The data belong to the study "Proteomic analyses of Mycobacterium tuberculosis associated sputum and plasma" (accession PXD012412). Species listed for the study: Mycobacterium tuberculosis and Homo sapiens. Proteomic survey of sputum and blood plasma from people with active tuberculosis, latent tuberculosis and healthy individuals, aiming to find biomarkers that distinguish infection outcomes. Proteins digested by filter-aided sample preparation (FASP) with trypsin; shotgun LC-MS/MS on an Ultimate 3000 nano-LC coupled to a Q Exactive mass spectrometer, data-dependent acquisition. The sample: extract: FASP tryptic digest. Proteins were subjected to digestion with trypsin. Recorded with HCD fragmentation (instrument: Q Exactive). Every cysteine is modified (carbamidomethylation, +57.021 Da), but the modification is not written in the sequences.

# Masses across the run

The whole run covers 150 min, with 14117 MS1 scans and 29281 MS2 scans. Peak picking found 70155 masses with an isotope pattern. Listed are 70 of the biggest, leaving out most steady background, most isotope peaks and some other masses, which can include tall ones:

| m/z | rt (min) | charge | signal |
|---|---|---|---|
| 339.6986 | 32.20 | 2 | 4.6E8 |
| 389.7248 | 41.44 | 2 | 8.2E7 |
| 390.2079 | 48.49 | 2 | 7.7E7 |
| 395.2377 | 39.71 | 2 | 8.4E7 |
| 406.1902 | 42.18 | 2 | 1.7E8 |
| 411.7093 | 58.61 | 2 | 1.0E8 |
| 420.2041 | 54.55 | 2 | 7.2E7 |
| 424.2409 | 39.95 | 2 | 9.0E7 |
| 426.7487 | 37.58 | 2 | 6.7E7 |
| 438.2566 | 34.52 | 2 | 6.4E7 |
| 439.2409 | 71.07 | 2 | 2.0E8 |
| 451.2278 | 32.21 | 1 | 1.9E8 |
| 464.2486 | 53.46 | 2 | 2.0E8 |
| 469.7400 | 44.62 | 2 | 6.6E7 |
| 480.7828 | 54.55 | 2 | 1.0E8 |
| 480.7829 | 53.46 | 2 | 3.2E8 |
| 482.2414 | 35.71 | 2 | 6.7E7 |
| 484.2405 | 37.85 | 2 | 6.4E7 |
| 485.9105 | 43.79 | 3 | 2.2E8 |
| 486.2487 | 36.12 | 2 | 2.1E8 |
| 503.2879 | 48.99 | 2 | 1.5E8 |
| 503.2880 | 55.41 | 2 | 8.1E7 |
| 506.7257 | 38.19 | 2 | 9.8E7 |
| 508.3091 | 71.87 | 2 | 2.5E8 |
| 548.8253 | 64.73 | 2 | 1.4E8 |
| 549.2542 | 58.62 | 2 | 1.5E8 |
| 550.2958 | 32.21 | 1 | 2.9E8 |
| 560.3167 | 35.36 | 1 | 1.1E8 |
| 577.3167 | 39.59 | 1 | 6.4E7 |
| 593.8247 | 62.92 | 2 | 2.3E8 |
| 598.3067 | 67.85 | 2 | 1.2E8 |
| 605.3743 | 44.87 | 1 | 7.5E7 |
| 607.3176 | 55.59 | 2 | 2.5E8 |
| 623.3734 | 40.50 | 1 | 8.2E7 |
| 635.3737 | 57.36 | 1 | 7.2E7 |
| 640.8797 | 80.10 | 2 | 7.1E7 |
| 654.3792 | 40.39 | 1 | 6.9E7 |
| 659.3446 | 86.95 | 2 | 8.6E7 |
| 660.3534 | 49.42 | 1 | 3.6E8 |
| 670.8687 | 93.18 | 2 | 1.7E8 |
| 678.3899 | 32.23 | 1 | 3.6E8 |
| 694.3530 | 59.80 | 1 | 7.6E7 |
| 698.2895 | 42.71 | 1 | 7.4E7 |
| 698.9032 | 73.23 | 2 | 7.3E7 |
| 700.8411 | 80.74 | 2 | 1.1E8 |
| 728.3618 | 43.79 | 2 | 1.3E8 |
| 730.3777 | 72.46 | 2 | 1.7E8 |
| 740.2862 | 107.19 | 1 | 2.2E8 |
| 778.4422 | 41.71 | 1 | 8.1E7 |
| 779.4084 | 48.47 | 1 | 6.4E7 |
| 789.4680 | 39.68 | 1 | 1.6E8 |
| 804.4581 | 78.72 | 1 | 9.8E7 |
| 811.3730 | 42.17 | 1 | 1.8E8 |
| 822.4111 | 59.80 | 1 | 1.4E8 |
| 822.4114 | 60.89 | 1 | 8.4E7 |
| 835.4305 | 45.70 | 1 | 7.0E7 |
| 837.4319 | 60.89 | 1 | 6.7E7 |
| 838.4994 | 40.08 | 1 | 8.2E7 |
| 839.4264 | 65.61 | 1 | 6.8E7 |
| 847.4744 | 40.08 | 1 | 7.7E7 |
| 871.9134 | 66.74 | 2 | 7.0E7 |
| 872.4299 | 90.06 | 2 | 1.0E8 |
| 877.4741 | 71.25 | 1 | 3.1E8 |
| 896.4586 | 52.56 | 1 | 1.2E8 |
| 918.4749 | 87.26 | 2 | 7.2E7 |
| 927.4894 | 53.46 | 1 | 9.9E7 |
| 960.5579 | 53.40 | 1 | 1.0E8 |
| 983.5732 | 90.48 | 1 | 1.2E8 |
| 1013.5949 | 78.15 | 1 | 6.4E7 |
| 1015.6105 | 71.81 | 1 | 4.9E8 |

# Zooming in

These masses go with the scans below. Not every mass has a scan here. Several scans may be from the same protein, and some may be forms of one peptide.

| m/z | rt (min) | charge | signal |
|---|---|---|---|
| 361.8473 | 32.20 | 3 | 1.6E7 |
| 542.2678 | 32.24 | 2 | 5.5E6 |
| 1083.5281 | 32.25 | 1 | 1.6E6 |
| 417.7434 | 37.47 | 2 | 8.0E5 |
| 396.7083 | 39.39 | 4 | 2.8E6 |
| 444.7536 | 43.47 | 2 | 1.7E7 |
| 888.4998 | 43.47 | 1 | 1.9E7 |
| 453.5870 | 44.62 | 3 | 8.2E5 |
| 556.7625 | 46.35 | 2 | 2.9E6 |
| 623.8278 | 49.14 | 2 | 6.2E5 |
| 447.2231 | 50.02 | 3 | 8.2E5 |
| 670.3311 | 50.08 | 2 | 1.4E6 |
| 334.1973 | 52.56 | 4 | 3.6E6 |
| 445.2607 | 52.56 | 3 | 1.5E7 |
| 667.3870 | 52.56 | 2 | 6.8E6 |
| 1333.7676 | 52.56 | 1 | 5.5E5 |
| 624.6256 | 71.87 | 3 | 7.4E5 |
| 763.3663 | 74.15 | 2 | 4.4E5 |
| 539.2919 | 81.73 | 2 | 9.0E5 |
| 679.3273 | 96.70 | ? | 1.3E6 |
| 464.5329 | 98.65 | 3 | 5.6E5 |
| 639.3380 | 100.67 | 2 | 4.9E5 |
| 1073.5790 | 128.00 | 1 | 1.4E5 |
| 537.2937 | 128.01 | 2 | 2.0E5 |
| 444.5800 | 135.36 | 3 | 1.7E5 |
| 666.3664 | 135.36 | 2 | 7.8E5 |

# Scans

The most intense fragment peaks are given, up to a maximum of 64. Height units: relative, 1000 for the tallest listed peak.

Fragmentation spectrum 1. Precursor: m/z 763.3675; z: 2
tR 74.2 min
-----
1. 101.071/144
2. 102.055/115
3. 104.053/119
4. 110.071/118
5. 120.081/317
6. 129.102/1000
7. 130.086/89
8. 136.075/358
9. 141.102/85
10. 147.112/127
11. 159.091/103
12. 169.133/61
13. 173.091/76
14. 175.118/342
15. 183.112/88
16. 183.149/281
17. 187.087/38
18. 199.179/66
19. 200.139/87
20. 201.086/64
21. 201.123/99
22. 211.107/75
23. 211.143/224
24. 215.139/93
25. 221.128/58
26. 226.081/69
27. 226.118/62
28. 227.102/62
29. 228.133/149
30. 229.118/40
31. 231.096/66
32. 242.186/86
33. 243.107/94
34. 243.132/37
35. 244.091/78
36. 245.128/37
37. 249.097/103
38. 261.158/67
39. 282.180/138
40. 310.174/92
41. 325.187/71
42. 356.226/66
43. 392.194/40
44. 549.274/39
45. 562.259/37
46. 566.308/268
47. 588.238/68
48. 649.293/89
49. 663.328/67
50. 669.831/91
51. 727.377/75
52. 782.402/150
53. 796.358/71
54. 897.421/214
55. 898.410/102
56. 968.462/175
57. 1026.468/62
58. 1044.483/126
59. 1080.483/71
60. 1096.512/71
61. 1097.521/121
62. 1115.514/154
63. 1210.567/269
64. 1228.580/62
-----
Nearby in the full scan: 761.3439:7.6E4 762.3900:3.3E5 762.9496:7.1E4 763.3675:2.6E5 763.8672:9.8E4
Best hit: AEPLAFTFSHDYK
Certainty: secure, 99%
Other contenders: none close
Ion assignments: imm E at 102.055, imm H at 110.071, imm F at 120.081, y1-18 at 129.102, y1-17 at 130.086, imm Y at 136.075, y1 at 147.112, a2 at 173.091, b2 at 201.086, internal PLA at 282.180, y2 at 310.174, y4 at 562.259, y5 at 649.293, y11^2 at 663.328, y6 at 796.358, y7 at 897.421, y8-18 at 1026.468, y8 at 1044.483, y9 at 1115.514, y10-18 at 1210.567, y10 at 1228.580

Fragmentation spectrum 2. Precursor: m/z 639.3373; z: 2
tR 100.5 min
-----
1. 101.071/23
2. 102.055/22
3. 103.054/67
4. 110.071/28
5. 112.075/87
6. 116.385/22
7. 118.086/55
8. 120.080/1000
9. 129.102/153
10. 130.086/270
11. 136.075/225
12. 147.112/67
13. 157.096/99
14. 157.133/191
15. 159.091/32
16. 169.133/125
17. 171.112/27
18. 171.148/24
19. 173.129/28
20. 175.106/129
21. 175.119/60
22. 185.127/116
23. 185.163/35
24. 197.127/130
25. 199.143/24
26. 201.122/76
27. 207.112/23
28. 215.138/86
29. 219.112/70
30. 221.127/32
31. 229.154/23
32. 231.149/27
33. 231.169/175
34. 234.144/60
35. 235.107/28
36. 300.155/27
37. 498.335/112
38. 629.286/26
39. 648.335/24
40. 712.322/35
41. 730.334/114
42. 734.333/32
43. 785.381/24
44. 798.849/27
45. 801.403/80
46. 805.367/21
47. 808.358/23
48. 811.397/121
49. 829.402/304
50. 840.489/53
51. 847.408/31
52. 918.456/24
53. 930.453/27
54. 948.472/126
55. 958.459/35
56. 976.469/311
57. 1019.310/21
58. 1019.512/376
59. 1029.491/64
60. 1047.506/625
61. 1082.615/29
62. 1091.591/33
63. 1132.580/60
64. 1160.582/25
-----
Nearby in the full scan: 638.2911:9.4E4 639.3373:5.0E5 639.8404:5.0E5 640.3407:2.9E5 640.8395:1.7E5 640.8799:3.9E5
Best hit: ELDRDTVFALV
Certainty: secure, 99%
Other contenders: none close
Ion assignments: a1 at 102.055, y1 at 118.086, imm F at 120.080, internal AL-28 at 157.133, internal TV-28 at 173.129, internal AL at 185.127, internal TV at 201.122, a2 at 215.138, internal FA at 219.112, y2 at 231.169, b5 at 629.286, b6-18 at 712.322, b6 at 730.334, a7 at 801.403, b7-18 at 811.397, b7 at 829.402, a8 at 948.472, b8-18 at 958.459, b8 at 976.469, a9 at 1019.512, b9-18 at 1029.491, b9 at 1047.506, b10 at 1160.582

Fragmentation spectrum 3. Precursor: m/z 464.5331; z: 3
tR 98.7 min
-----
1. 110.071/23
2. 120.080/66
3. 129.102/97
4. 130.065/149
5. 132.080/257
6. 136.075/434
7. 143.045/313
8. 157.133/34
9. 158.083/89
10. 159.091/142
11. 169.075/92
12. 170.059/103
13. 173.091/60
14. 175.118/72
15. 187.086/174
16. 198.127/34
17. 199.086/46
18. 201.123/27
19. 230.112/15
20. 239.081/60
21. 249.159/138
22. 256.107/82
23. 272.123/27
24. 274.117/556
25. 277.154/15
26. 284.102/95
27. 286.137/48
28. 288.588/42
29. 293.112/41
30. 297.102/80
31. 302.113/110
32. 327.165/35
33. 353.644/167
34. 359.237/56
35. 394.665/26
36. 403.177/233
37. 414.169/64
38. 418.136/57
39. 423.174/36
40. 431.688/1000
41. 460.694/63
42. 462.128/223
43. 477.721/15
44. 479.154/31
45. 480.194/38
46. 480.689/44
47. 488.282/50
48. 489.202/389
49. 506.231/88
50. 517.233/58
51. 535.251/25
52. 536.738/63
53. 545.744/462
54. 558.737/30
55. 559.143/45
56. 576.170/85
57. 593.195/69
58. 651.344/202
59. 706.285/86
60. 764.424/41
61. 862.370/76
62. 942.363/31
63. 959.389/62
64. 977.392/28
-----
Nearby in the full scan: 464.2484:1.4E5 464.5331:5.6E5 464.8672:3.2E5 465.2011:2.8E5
Best hit: no confident match

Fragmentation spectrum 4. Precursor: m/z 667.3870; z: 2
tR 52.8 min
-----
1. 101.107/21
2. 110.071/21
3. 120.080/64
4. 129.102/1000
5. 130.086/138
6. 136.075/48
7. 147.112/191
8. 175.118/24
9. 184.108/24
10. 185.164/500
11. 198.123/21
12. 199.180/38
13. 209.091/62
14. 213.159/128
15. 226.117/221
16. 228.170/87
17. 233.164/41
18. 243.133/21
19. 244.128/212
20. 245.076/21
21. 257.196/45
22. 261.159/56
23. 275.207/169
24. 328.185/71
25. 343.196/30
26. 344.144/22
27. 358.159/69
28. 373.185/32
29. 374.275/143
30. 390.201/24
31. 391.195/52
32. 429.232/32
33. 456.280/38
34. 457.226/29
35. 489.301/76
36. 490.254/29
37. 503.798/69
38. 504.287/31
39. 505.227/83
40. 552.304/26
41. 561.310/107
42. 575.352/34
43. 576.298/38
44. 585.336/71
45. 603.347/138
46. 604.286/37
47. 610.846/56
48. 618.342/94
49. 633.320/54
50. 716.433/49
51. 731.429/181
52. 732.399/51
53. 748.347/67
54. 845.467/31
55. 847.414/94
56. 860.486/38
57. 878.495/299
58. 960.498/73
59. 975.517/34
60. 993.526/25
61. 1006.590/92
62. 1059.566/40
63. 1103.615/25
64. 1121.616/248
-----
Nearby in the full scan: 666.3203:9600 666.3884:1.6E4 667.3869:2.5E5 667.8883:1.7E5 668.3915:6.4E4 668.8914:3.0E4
Best hit: LVDKFLEDVKK
Certainty: secure, 99%
Other contenders: none close
Ion assignments: imm K at 101.107, imm F at 120.080, y1-18 at 129.102, y1-17 at 130.086, y1 at 147.112, a2 at 185.164, b2 at 213.159, internal VK at 228.170, internal FL-28 at 233.164, internal LE at 243.133, internal DK at 244.128, internal ED at 245.076, y2-18 at 257.196, internal FL at 261.159, y2 at 275.207, b3 at 328.185, internal VDK at 343.196, internal EDV at 344.144, internal LED at 358.159, y3 at 374.275, internal FLE at 390.201, internal DKF at 391.195, b4 at 456.280, internal LEDV at 457.226, y4 at 489.301, y8^2 at 503.798, internal FLED at 505.227, y9-18^2 at 552.304, y9^2 at 561.310, a5 at 575.352, b5-18 at 585.336, b5 at 603.347, y10^2 at 610.846, y5 at 618.342, b6 at 716.433, y6 at 731.429, b7 at 845.467, y7-18 at 860.486, y7 at 878.495, b8 at 960.498, y8 at 1006.590, b9 at 1059.566, y9 at 1121.616

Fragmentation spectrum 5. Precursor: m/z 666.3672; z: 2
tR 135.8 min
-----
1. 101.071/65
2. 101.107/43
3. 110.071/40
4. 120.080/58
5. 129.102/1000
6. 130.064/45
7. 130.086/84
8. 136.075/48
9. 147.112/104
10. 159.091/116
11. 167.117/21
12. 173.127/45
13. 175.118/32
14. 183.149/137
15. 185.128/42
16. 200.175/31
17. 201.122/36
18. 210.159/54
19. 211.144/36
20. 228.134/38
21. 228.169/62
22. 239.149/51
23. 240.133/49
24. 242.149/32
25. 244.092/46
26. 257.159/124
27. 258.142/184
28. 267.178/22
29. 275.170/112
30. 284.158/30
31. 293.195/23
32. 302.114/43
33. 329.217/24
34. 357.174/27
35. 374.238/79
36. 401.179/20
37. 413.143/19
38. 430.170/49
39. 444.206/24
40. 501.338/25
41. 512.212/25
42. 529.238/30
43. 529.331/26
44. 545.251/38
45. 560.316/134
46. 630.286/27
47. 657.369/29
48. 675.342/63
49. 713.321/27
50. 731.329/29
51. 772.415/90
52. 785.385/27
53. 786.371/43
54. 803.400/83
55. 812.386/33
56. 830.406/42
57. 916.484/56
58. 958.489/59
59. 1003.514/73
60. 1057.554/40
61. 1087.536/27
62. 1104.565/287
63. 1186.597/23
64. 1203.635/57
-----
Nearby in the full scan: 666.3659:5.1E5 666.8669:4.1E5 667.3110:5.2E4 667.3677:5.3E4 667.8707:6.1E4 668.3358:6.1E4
Best hit: KVTSIQDWVQK
Certainty: secure, 99%
Other contenders: none close
Ion assignments: imm Q at 101.071, a1 at 101.107, y1-18 at 129.102, y1-17 at 130.086, y1 at 147.112, imm W at 159.091, internal VT-28 at 173.127, a2 at 200.175, internal VT at 201.122, b2-18 at 210.159, b2-17 at 211.144, internal VQ at 228.134, b2 at 228.169, internal IQ at 242.149, internal QD at 244.092, y2-18 at 257.159, y2-17 at 258.142, y2 at 275.170, internal DW at 302.114, b3 at 329.217, internal IQD at 357.174, y3 at 374.238, internal DWV at 401.179, internal QDW at 430.170, internal SIQD at 444.206, a5 at 501.338, internal QDWV at 529.238, b5 at 529.331, y4 at 560.316, y5 at 675.342, b7 at 772.415, y6-18 at 785.385, y6-17 at 786.371, y6 at 803.400, y7 at 916.484, b8 at 958.489, y8 at 1003.514, b9 at 1057.554, y9-17 at 1087.536, y9 at 1104.565, y10-17 at 1186.597, y10 at 1203.635

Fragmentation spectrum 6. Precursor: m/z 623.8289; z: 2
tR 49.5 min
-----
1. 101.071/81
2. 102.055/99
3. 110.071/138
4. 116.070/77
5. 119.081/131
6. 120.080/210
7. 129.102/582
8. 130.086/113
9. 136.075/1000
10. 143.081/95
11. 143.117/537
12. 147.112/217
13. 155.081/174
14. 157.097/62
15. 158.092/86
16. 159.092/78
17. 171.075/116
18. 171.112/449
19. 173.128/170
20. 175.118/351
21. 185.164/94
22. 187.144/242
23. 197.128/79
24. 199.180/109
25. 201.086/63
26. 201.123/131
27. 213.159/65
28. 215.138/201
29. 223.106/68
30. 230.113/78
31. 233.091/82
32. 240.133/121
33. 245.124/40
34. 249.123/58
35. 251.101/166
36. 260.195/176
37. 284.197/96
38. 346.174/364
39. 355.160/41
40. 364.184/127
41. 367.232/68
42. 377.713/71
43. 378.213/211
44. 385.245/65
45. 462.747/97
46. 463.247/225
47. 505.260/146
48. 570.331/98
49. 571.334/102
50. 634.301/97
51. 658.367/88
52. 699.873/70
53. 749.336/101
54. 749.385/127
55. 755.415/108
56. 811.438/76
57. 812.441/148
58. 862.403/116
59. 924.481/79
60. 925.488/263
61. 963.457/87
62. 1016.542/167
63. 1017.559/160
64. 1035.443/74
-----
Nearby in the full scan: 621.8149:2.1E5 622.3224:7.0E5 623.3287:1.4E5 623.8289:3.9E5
Best hit: AVLTIDEKGTEA
Certainty: secure, 99%
Other contenders: none close
Ion assignments: imm E at 102.055, a2 at 143.117, b2 at 171.112, y2-18 at 201.086, b3 at 284.197, b4-18 at 367.232, b4 at 385.245, y5 at 505.260, y6 at 634.301, y7 at 749.336, y8 at 862.403, y9 at 963.457

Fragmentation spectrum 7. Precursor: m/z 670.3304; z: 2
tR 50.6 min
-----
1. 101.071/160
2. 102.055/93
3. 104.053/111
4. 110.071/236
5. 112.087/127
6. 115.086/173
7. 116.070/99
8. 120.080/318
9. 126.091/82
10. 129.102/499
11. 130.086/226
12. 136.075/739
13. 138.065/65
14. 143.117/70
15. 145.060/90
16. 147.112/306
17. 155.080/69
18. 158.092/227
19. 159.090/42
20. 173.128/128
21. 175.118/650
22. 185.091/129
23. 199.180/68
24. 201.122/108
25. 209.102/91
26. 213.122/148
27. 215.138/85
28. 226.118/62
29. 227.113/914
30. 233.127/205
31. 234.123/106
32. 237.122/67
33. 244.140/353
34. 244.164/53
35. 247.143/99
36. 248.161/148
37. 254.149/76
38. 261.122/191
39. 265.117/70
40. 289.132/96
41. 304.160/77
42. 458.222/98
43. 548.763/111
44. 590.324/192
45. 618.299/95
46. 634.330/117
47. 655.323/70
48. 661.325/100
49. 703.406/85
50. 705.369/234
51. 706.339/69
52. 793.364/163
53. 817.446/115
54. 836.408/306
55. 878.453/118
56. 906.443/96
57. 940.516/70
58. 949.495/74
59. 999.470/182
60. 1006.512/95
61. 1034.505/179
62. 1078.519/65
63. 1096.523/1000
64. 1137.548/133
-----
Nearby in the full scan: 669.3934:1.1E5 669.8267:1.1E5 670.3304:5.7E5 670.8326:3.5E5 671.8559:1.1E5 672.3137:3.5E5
Best hit: SRPYMASLQMR
Certainty: secure, 99%
Other contenders: none close
Ion assignments: imm Q at 101.071, imm M at 104.053, imm R-17 at 112.087, imm Y at 136.075, y1-17 at 158.092, internal SL-28 at 173.128, y1 at 175.118, internal SL at 201.122, b2-17 at 227.113, internal PY-28 at 233.127, b2 at 244.140, internal PY at 261.122, y2-17 at 289.132, y9^2 at 548.763, y10-17^2 at 618.299, y5 at 634.330, precursor-18^2 at 661.325, y6 at 705.369, b7 at 793.364, y7 at 836.408, a8 at 878.453, b8 at 906.443, y8 at 999.470, a9 at 1006.512, b9 at 1034.505, y9-18 at 1078.519, y9 at 1096.523

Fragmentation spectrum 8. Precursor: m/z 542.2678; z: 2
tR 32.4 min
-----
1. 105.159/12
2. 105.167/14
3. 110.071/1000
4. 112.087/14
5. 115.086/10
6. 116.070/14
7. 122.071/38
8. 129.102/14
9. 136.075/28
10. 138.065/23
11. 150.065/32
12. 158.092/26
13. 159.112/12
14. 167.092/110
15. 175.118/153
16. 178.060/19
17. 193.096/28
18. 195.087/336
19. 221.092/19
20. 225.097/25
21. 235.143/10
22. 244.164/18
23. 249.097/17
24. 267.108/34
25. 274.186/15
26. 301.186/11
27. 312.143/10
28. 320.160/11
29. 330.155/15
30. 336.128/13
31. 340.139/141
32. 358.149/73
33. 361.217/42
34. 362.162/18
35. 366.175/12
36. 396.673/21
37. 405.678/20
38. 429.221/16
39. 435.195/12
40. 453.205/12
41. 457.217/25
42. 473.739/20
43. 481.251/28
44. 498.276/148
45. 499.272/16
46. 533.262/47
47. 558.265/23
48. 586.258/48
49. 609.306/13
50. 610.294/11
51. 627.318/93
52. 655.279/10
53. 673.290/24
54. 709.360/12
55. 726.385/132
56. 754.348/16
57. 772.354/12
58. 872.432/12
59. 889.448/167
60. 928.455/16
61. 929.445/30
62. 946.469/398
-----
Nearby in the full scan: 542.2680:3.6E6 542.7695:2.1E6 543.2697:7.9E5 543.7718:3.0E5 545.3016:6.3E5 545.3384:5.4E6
Best hit: HGYVEHSVR
Certainty: secure, 99%
Other contenders: none close
Ion assignments: imm H at 110.071, imm R-17 at 112.087, imm Y at 136.075, y1-17 at 158.092, a2 at 167.092, y1 at 175.118, internal GY-28 at 193.096, b2 at 195.087, internal GY at 221.092, internal HS at 225.097, internal EH-18 at 249.097, internal EH at 267.108, y2 at 274.186, internal GYV at 320.160, a3 at 330.155, b3-18 at 340.139, b3 at 358.149, y3 at 361.217, b6^2 at 362.162, internal VEH at 366.175, b7-18^2 at 396.673, b7^2 at 405.678, a4 at 429.221, internal VEHS at 453.205, b4 at 457.217, y8^2 at 473.739, y4-17 at 481.251, y4 at 498.276, precursor-18^2 at 533.262, a5 at 558.265, b5 at 586.258, y5-18 at 609.306, y5-17 at 610.294, y5 at 627.318, y6-17 at 709.360, y6 at 726.385, y7 at 889.448, y8-18 at 928.455, y8-17 at 929.445, y8 at 946.469

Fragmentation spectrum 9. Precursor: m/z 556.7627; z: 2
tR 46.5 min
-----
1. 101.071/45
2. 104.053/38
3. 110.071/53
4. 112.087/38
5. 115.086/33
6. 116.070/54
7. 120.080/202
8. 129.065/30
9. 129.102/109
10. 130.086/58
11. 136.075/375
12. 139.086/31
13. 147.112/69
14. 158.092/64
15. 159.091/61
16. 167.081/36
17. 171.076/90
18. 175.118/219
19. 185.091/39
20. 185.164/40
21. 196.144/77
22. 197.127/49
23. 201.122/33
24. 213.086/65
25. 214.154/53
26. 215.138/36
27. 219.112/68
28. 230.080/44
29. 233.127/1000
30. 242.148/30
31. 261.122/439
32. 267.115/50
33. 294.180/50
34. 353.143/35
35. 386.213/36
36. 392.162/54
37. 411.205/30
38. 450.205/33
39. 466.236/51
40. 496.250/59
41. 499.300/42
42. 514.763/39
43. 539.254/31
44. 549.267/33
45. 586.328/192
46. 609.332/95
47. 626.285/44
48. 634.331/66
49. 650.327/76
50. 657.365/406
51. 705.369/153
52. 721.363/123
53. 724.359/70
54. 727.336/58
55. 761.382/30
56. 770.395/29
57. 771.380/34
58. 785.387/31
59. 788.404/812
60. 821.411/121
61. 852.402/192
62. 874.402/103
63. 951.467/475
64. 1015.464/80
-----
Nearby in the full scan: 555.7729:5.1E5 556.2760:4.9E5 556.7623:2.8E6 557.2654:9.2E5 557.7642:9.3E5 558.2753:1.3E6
Best hit: PYMASLQM(+15.99)R
Certainty: secure, 98%
Other contenders: none close
Ion assignments: imm Q at 101.071, imm M at 104.053, imm R-17 at 112.087, imm Y at 136.075, y1-17 at 158.092, y1 at 175.118, a2 at 233.127, b2 at 261.122, y3-64 at 386.213, b3 at 392.162, y5-64 at 586.328, y5 at 650.327, y6-64 at 657.365, y6 at 721.363, y7-64 at 788.404, y7 at 852.402, b8-64 at 874.402, y8-64 at 951.467, y8 at 1015.464

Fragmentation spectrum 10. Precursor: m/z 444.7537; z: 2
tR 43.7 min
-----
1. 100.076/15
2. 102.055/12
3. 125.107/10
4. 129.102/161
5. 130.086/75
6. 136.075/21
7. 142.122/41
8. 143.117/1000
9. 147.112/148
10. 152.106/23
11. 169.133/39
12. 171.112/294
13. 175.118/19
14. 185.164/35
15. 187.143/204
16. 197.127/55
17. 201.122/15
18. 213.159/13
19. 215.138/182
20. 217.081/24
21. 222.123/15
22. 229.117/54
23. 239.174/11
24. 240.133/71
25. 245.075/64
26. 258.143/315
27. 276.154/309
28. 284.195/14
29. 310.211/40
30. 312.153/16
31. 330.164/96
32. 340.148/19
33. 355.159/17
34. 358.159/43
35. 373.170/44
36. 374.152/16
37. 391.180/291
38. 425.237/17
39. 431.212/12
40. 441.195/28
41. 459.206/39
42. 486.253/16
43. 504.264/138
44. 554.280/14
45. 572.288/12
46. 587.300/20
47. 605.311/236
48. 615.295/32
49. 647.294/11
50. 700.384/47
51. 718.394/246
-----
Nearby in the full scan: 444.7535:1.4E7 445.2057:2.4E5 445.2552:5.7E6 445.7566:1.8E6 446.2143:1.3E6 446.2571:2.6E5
Relative to scan 6, this peptide measures about 358.15 Da lighter. The peaks in common include that scan's b2 and b3. Shifted by that mass: that scan's y5 to 147.112 (y1 here), y6 to 276.154 (y2 here), y7 to 391.180 (y3 here), y8 to 504.264 (y4 here), y9 to 605.311 (y5 here).
Best hit: AVLTIDEK
Certainty: secure, 99%
Other contenders: none close
Ion assignments: imm E at 102.055, y1-18 at 129.102, y1-17 at 130.086, a2 at 143.117, y1 at 147.112, b2 at 171.112, internal VL-28 at 185.164, internal LT-28 at 187.143, internal LT-18 at 197.127, internal ID-28 at 201.122, internal VL at 213.159, internal LT at 215.138, internal DE-28 at 217.081, internal ID at 229.117, internal DE at 245.075, y2-18 at 258.143, y2 at 276.154, b3 at 284.195, internal TID-18 at 312.153, internal TID at 330.164, internal IDE-18 at 340.148, internal IDE at 358.159, y3-18 at 373.170, y3-17 at 374.152, y3 at 391.180, internal TIDE at 459.206, y4-18 at 486.253, y4 at 504.264, y5-18 at 587.300, y5 at 605.311, y6-18 at 700.384, y6 at 718.394

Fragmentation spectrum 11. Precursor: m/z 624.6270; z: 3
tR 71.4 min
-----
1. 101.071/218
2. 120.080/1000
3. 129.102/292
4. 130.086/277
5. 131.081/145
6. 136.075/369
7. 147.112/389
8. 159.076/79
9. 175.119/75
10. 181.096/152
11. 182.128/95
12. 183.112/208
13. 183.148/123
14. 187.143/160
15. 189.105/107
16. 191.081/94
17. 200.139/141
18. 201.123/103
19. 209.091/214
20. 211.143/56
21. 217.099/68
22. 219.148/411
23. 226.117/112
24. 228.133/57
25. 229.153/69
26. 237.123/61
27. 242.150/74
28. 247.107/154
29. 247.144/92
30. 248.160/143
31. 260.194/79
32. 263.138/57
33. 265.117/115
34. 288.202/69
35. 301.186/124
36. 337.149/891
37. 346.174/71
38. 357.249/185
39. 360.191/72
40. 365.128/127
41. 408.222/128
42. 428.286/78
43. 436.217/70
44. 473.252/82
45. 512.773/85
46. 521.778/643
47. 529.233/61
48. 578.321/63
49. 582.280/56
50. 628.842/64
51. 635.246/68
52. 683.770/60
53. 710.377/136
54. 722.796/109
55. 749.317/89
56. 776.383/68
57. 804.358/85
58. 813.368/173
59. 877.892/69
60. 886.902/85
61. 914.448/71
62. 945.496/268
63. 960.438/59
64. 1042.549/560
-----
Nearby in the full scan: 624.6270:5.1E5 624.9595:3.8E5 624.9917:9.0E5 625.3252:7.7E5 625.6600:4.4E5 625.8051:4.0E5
Best hit: VFSNGADLSGVTEEAPLK, carrying a calcium ion in place of two protons (+37.947 Da) at an undetermined site
Certainty: uncertain, 40%
Other contenders: none close
Ion assignments: imm F at 120.080, y1-18 at 129.102, y1-17 at 130.086, y1 at 147.112, a2 at 219.148, b2 at 247.144, y2 at 260.194, y3 at 357.249, y4 at 428.286, y16-18^2 at 804.358, y16^2 at 813.368, y17-18^2 at 877.892, y17^2 at 886.902

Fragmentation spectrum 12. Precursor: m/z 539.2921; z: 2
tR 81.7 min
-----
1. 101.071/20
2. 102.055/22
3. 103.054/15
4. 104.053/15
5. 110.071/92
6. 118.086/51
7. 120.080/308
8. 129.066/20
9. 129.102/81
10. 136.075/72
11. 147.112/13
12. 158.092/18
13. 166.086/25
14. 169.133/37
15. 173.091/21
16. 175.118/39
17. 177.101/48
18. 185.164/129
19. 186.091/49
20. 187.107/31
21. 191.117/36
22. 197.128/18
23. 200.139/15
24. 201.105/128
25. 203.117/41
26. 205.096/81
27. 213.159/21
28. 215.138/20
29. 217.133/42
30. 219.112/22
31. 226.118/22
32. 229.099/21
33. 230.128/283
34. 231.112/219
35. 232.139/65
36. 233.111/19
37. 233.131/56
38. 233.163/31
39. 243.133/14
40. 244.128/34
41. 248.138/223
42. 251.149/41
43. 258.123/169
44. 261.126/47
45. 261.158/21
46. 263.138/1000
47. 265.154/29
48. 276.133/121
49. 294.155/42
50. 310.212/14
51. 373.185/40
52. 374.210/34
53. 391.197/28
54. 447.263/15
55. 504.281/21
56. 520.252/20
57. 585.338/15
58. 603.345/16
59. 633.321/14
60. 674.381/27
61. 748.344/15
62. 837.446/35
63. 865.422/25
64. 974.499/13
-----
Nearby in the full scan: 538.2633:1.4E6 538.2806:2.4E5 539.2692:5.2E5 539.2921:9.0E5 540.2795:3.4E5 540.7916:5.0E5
Relative to scan 4, the neutral mass is about 256.19 Da lighter. Shared peaks include scan 4's b2 and b5. Moved by the same mass: scan 4's y3 to 118.086 (y1 here), y4 to 233.111 (y2 here), y9 to 865.422 (y7 here).
Best hit: LVDKFLEDV
Certainty: uncertain, 55%
Other contenders: none close
Ion assignments: imm E at 102.055, y1 at 118.086, imm F at 120.080, a2 at 185.164, b2 at 213.159, y2 at 233.111, b5-18 at 585.338, b5 at 603.345, y7 at 865.422

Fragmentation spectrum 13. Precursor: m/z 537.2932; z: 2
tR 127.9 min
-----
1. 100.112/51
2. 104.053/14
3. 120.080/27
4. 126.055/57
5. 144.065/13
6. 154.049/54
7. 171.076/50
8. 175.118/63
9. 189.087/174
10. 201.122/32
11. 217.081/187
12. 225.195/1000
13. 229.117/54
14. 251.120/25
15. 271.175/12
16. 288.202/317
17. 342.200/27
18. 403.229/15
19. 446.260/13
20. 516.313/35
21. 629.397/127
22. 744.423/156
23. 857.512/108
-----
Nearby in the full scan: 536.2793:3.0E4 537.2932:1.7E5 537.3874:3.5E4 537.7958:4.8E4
Best hit: SEIDLLDIR
Certainty: secure, 99%
Other contenders: none close
Ion assignments: y1 at 175.118, a2 at 189.087, internal ID-28 at 201.122, b2 at 217.081, internal ID at 229.117, y2-17 at 271.175, y2 at 288.202, internal IDL at 342.200, y3 at 403.229, y4 at 516.313, y5 at 629.397, y6 at 744.423, y7 at 857.512

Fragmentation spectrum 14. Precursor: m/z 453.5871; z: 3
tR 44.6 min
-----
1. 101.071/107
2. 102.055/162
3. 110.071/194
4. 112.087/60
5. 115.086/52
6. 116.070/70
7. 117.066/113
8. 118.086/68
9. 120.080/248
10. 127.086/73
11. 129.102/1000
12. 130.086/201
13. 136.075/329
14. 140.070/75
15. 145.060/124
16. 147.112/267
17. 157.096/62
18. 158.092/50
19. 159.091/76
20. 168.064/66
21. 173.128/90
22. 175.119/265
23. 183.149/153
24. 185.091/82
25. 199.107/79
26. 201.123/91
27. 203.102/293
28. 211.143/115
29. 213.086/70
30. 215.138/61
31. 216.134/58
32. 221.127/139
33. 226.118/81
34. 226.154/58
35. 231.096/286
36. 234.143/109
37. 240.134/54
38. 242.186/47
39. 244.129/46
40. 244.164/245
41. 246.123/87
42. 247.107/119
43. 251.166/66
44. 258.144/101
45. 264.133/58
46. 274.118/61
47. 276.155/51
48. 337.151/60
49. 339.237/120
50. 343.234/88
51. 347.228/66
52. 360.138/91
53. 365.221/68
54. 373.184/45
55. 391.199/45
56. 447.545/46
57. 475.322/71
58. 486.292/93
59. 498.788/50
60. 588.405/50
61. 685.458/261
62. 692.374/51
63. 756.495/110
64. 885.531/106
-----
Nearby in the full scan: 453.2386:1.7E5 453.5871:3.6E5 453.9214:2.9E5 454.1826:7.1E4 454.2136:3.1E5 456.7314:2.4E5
Best hit: SGVTEEAPLKLSK
Certainty: secure, 99%
Other contenders: none close
Ion assignments: imm E at 102.055, a2 at 117.066, y1-18 at 129.102, y1-17 at 130.086, b2 at 145.060, y1 at 147.112, a3 at 216.134, b3-18 at 226.118, y2 at 234.143, internal GVT-18 at 240.134, b3 at 244.129, internal GVT at 258.144, internal PLK at 339.237, y6^2 at 343.234, y3 at 347.228, internal TEE at 360.138, y4 at 475.322, y9-18^2 at 498.788, y5 at 588.405, y6 at 685.458, y7 at 756.495, y8 at 885.531

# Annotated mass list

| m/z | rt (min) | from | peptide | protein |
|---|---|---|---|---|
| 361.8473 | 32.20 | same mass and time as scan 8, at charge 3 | HGYVEHSVR | HP |
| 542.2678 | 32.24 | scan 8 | HGYVEHSVR | HP |
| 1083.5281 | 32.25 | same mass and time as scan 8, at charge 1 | HGYVEHSVR | HP |
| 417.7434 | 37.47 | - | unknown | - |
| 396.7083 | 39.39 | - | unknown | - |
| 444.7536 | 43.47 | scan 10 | AVLTIDEK | SERPINA1 (or a close relative) |
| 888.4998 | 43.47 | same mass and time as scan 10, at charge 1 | AVLTIDEK | SERPINA1 (or a close relative) |
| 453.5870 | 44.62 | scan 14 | SGVTEEAPLKLSK | SERPINA1 |
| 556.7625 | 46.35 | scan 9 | PYMASLQM(+15.99)R | PRTN3 |
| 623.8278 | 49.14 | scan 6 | AVLTIDEKGTEA | SERPINA1 (or a close relative) |
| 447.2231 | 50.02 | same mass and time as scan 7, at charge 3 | SRPYMASLQMR | PRTN3 |
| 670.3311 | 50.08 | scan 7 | SRPYMASLQMR | PRTN3 |
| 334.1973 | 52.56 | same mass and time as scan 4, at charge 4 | LVDKFLEDVKK | SERPINA1 |
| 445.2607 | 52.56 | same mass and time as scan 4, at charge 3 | LVDKFLEDVKK | SERPINA1 |
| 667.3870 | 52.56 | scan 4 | LVDKFLEDVKK | SERPINA1 |
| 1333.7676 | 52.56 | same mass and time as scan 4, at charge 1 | LVDKFLEDVKK | SERPINA1 |
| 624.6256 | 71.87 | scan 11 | VFSNGADLSGVTEEAPLK and a calcium ion in place of two protons (+37.947 Da), position not fixed by the fragments (only a guess) | SERPINA1, if the peptide is right |
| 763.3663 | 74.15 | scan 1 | AEPLAFTFSHDYK | APOB |
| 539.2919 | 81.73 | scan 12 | LVDKFLEDV (uncertain) | SERPINA1, if the peptide is right |
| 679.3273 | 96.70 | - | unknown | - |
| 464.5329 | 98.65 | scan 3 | unknown | - |
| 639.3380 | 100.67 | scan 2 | ELDRDTVFALV | SERPINA1 |
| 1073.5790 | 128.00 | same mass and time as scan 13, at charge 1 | SEIDLLDIR | ANXA3 |
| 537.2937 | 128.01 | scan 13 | SEIDLLDIR | ANXA3 |
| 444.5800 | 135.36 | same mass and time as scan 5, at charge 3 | KVTSIQDWVQK | HP |
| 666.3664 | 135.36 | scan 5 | KVTSIQDWVQK | HP |

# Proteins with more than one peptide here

- Scans 2, 4, 6, 10 and 14: 5 peptides of Alpha-1-antitrypsin (SERPINA1, P01009). These scans cover residues 150-160, 199-209, 343-355 and 360-371 of its 418 residues. 2 of the peptides could also come from a close relative. Scans 11 and 12 may belong here too.
- Scans 5 and 8: 2 peptides of Haptoglobin (HP, P00738). These scans cover residues 41-49 and 391-401 of its 406 residues.
- Scans 7 and 9: 2 peptides of Myeloblastin (PRTN3, P24158). These scans cover residues 38-48 of its 256 residues.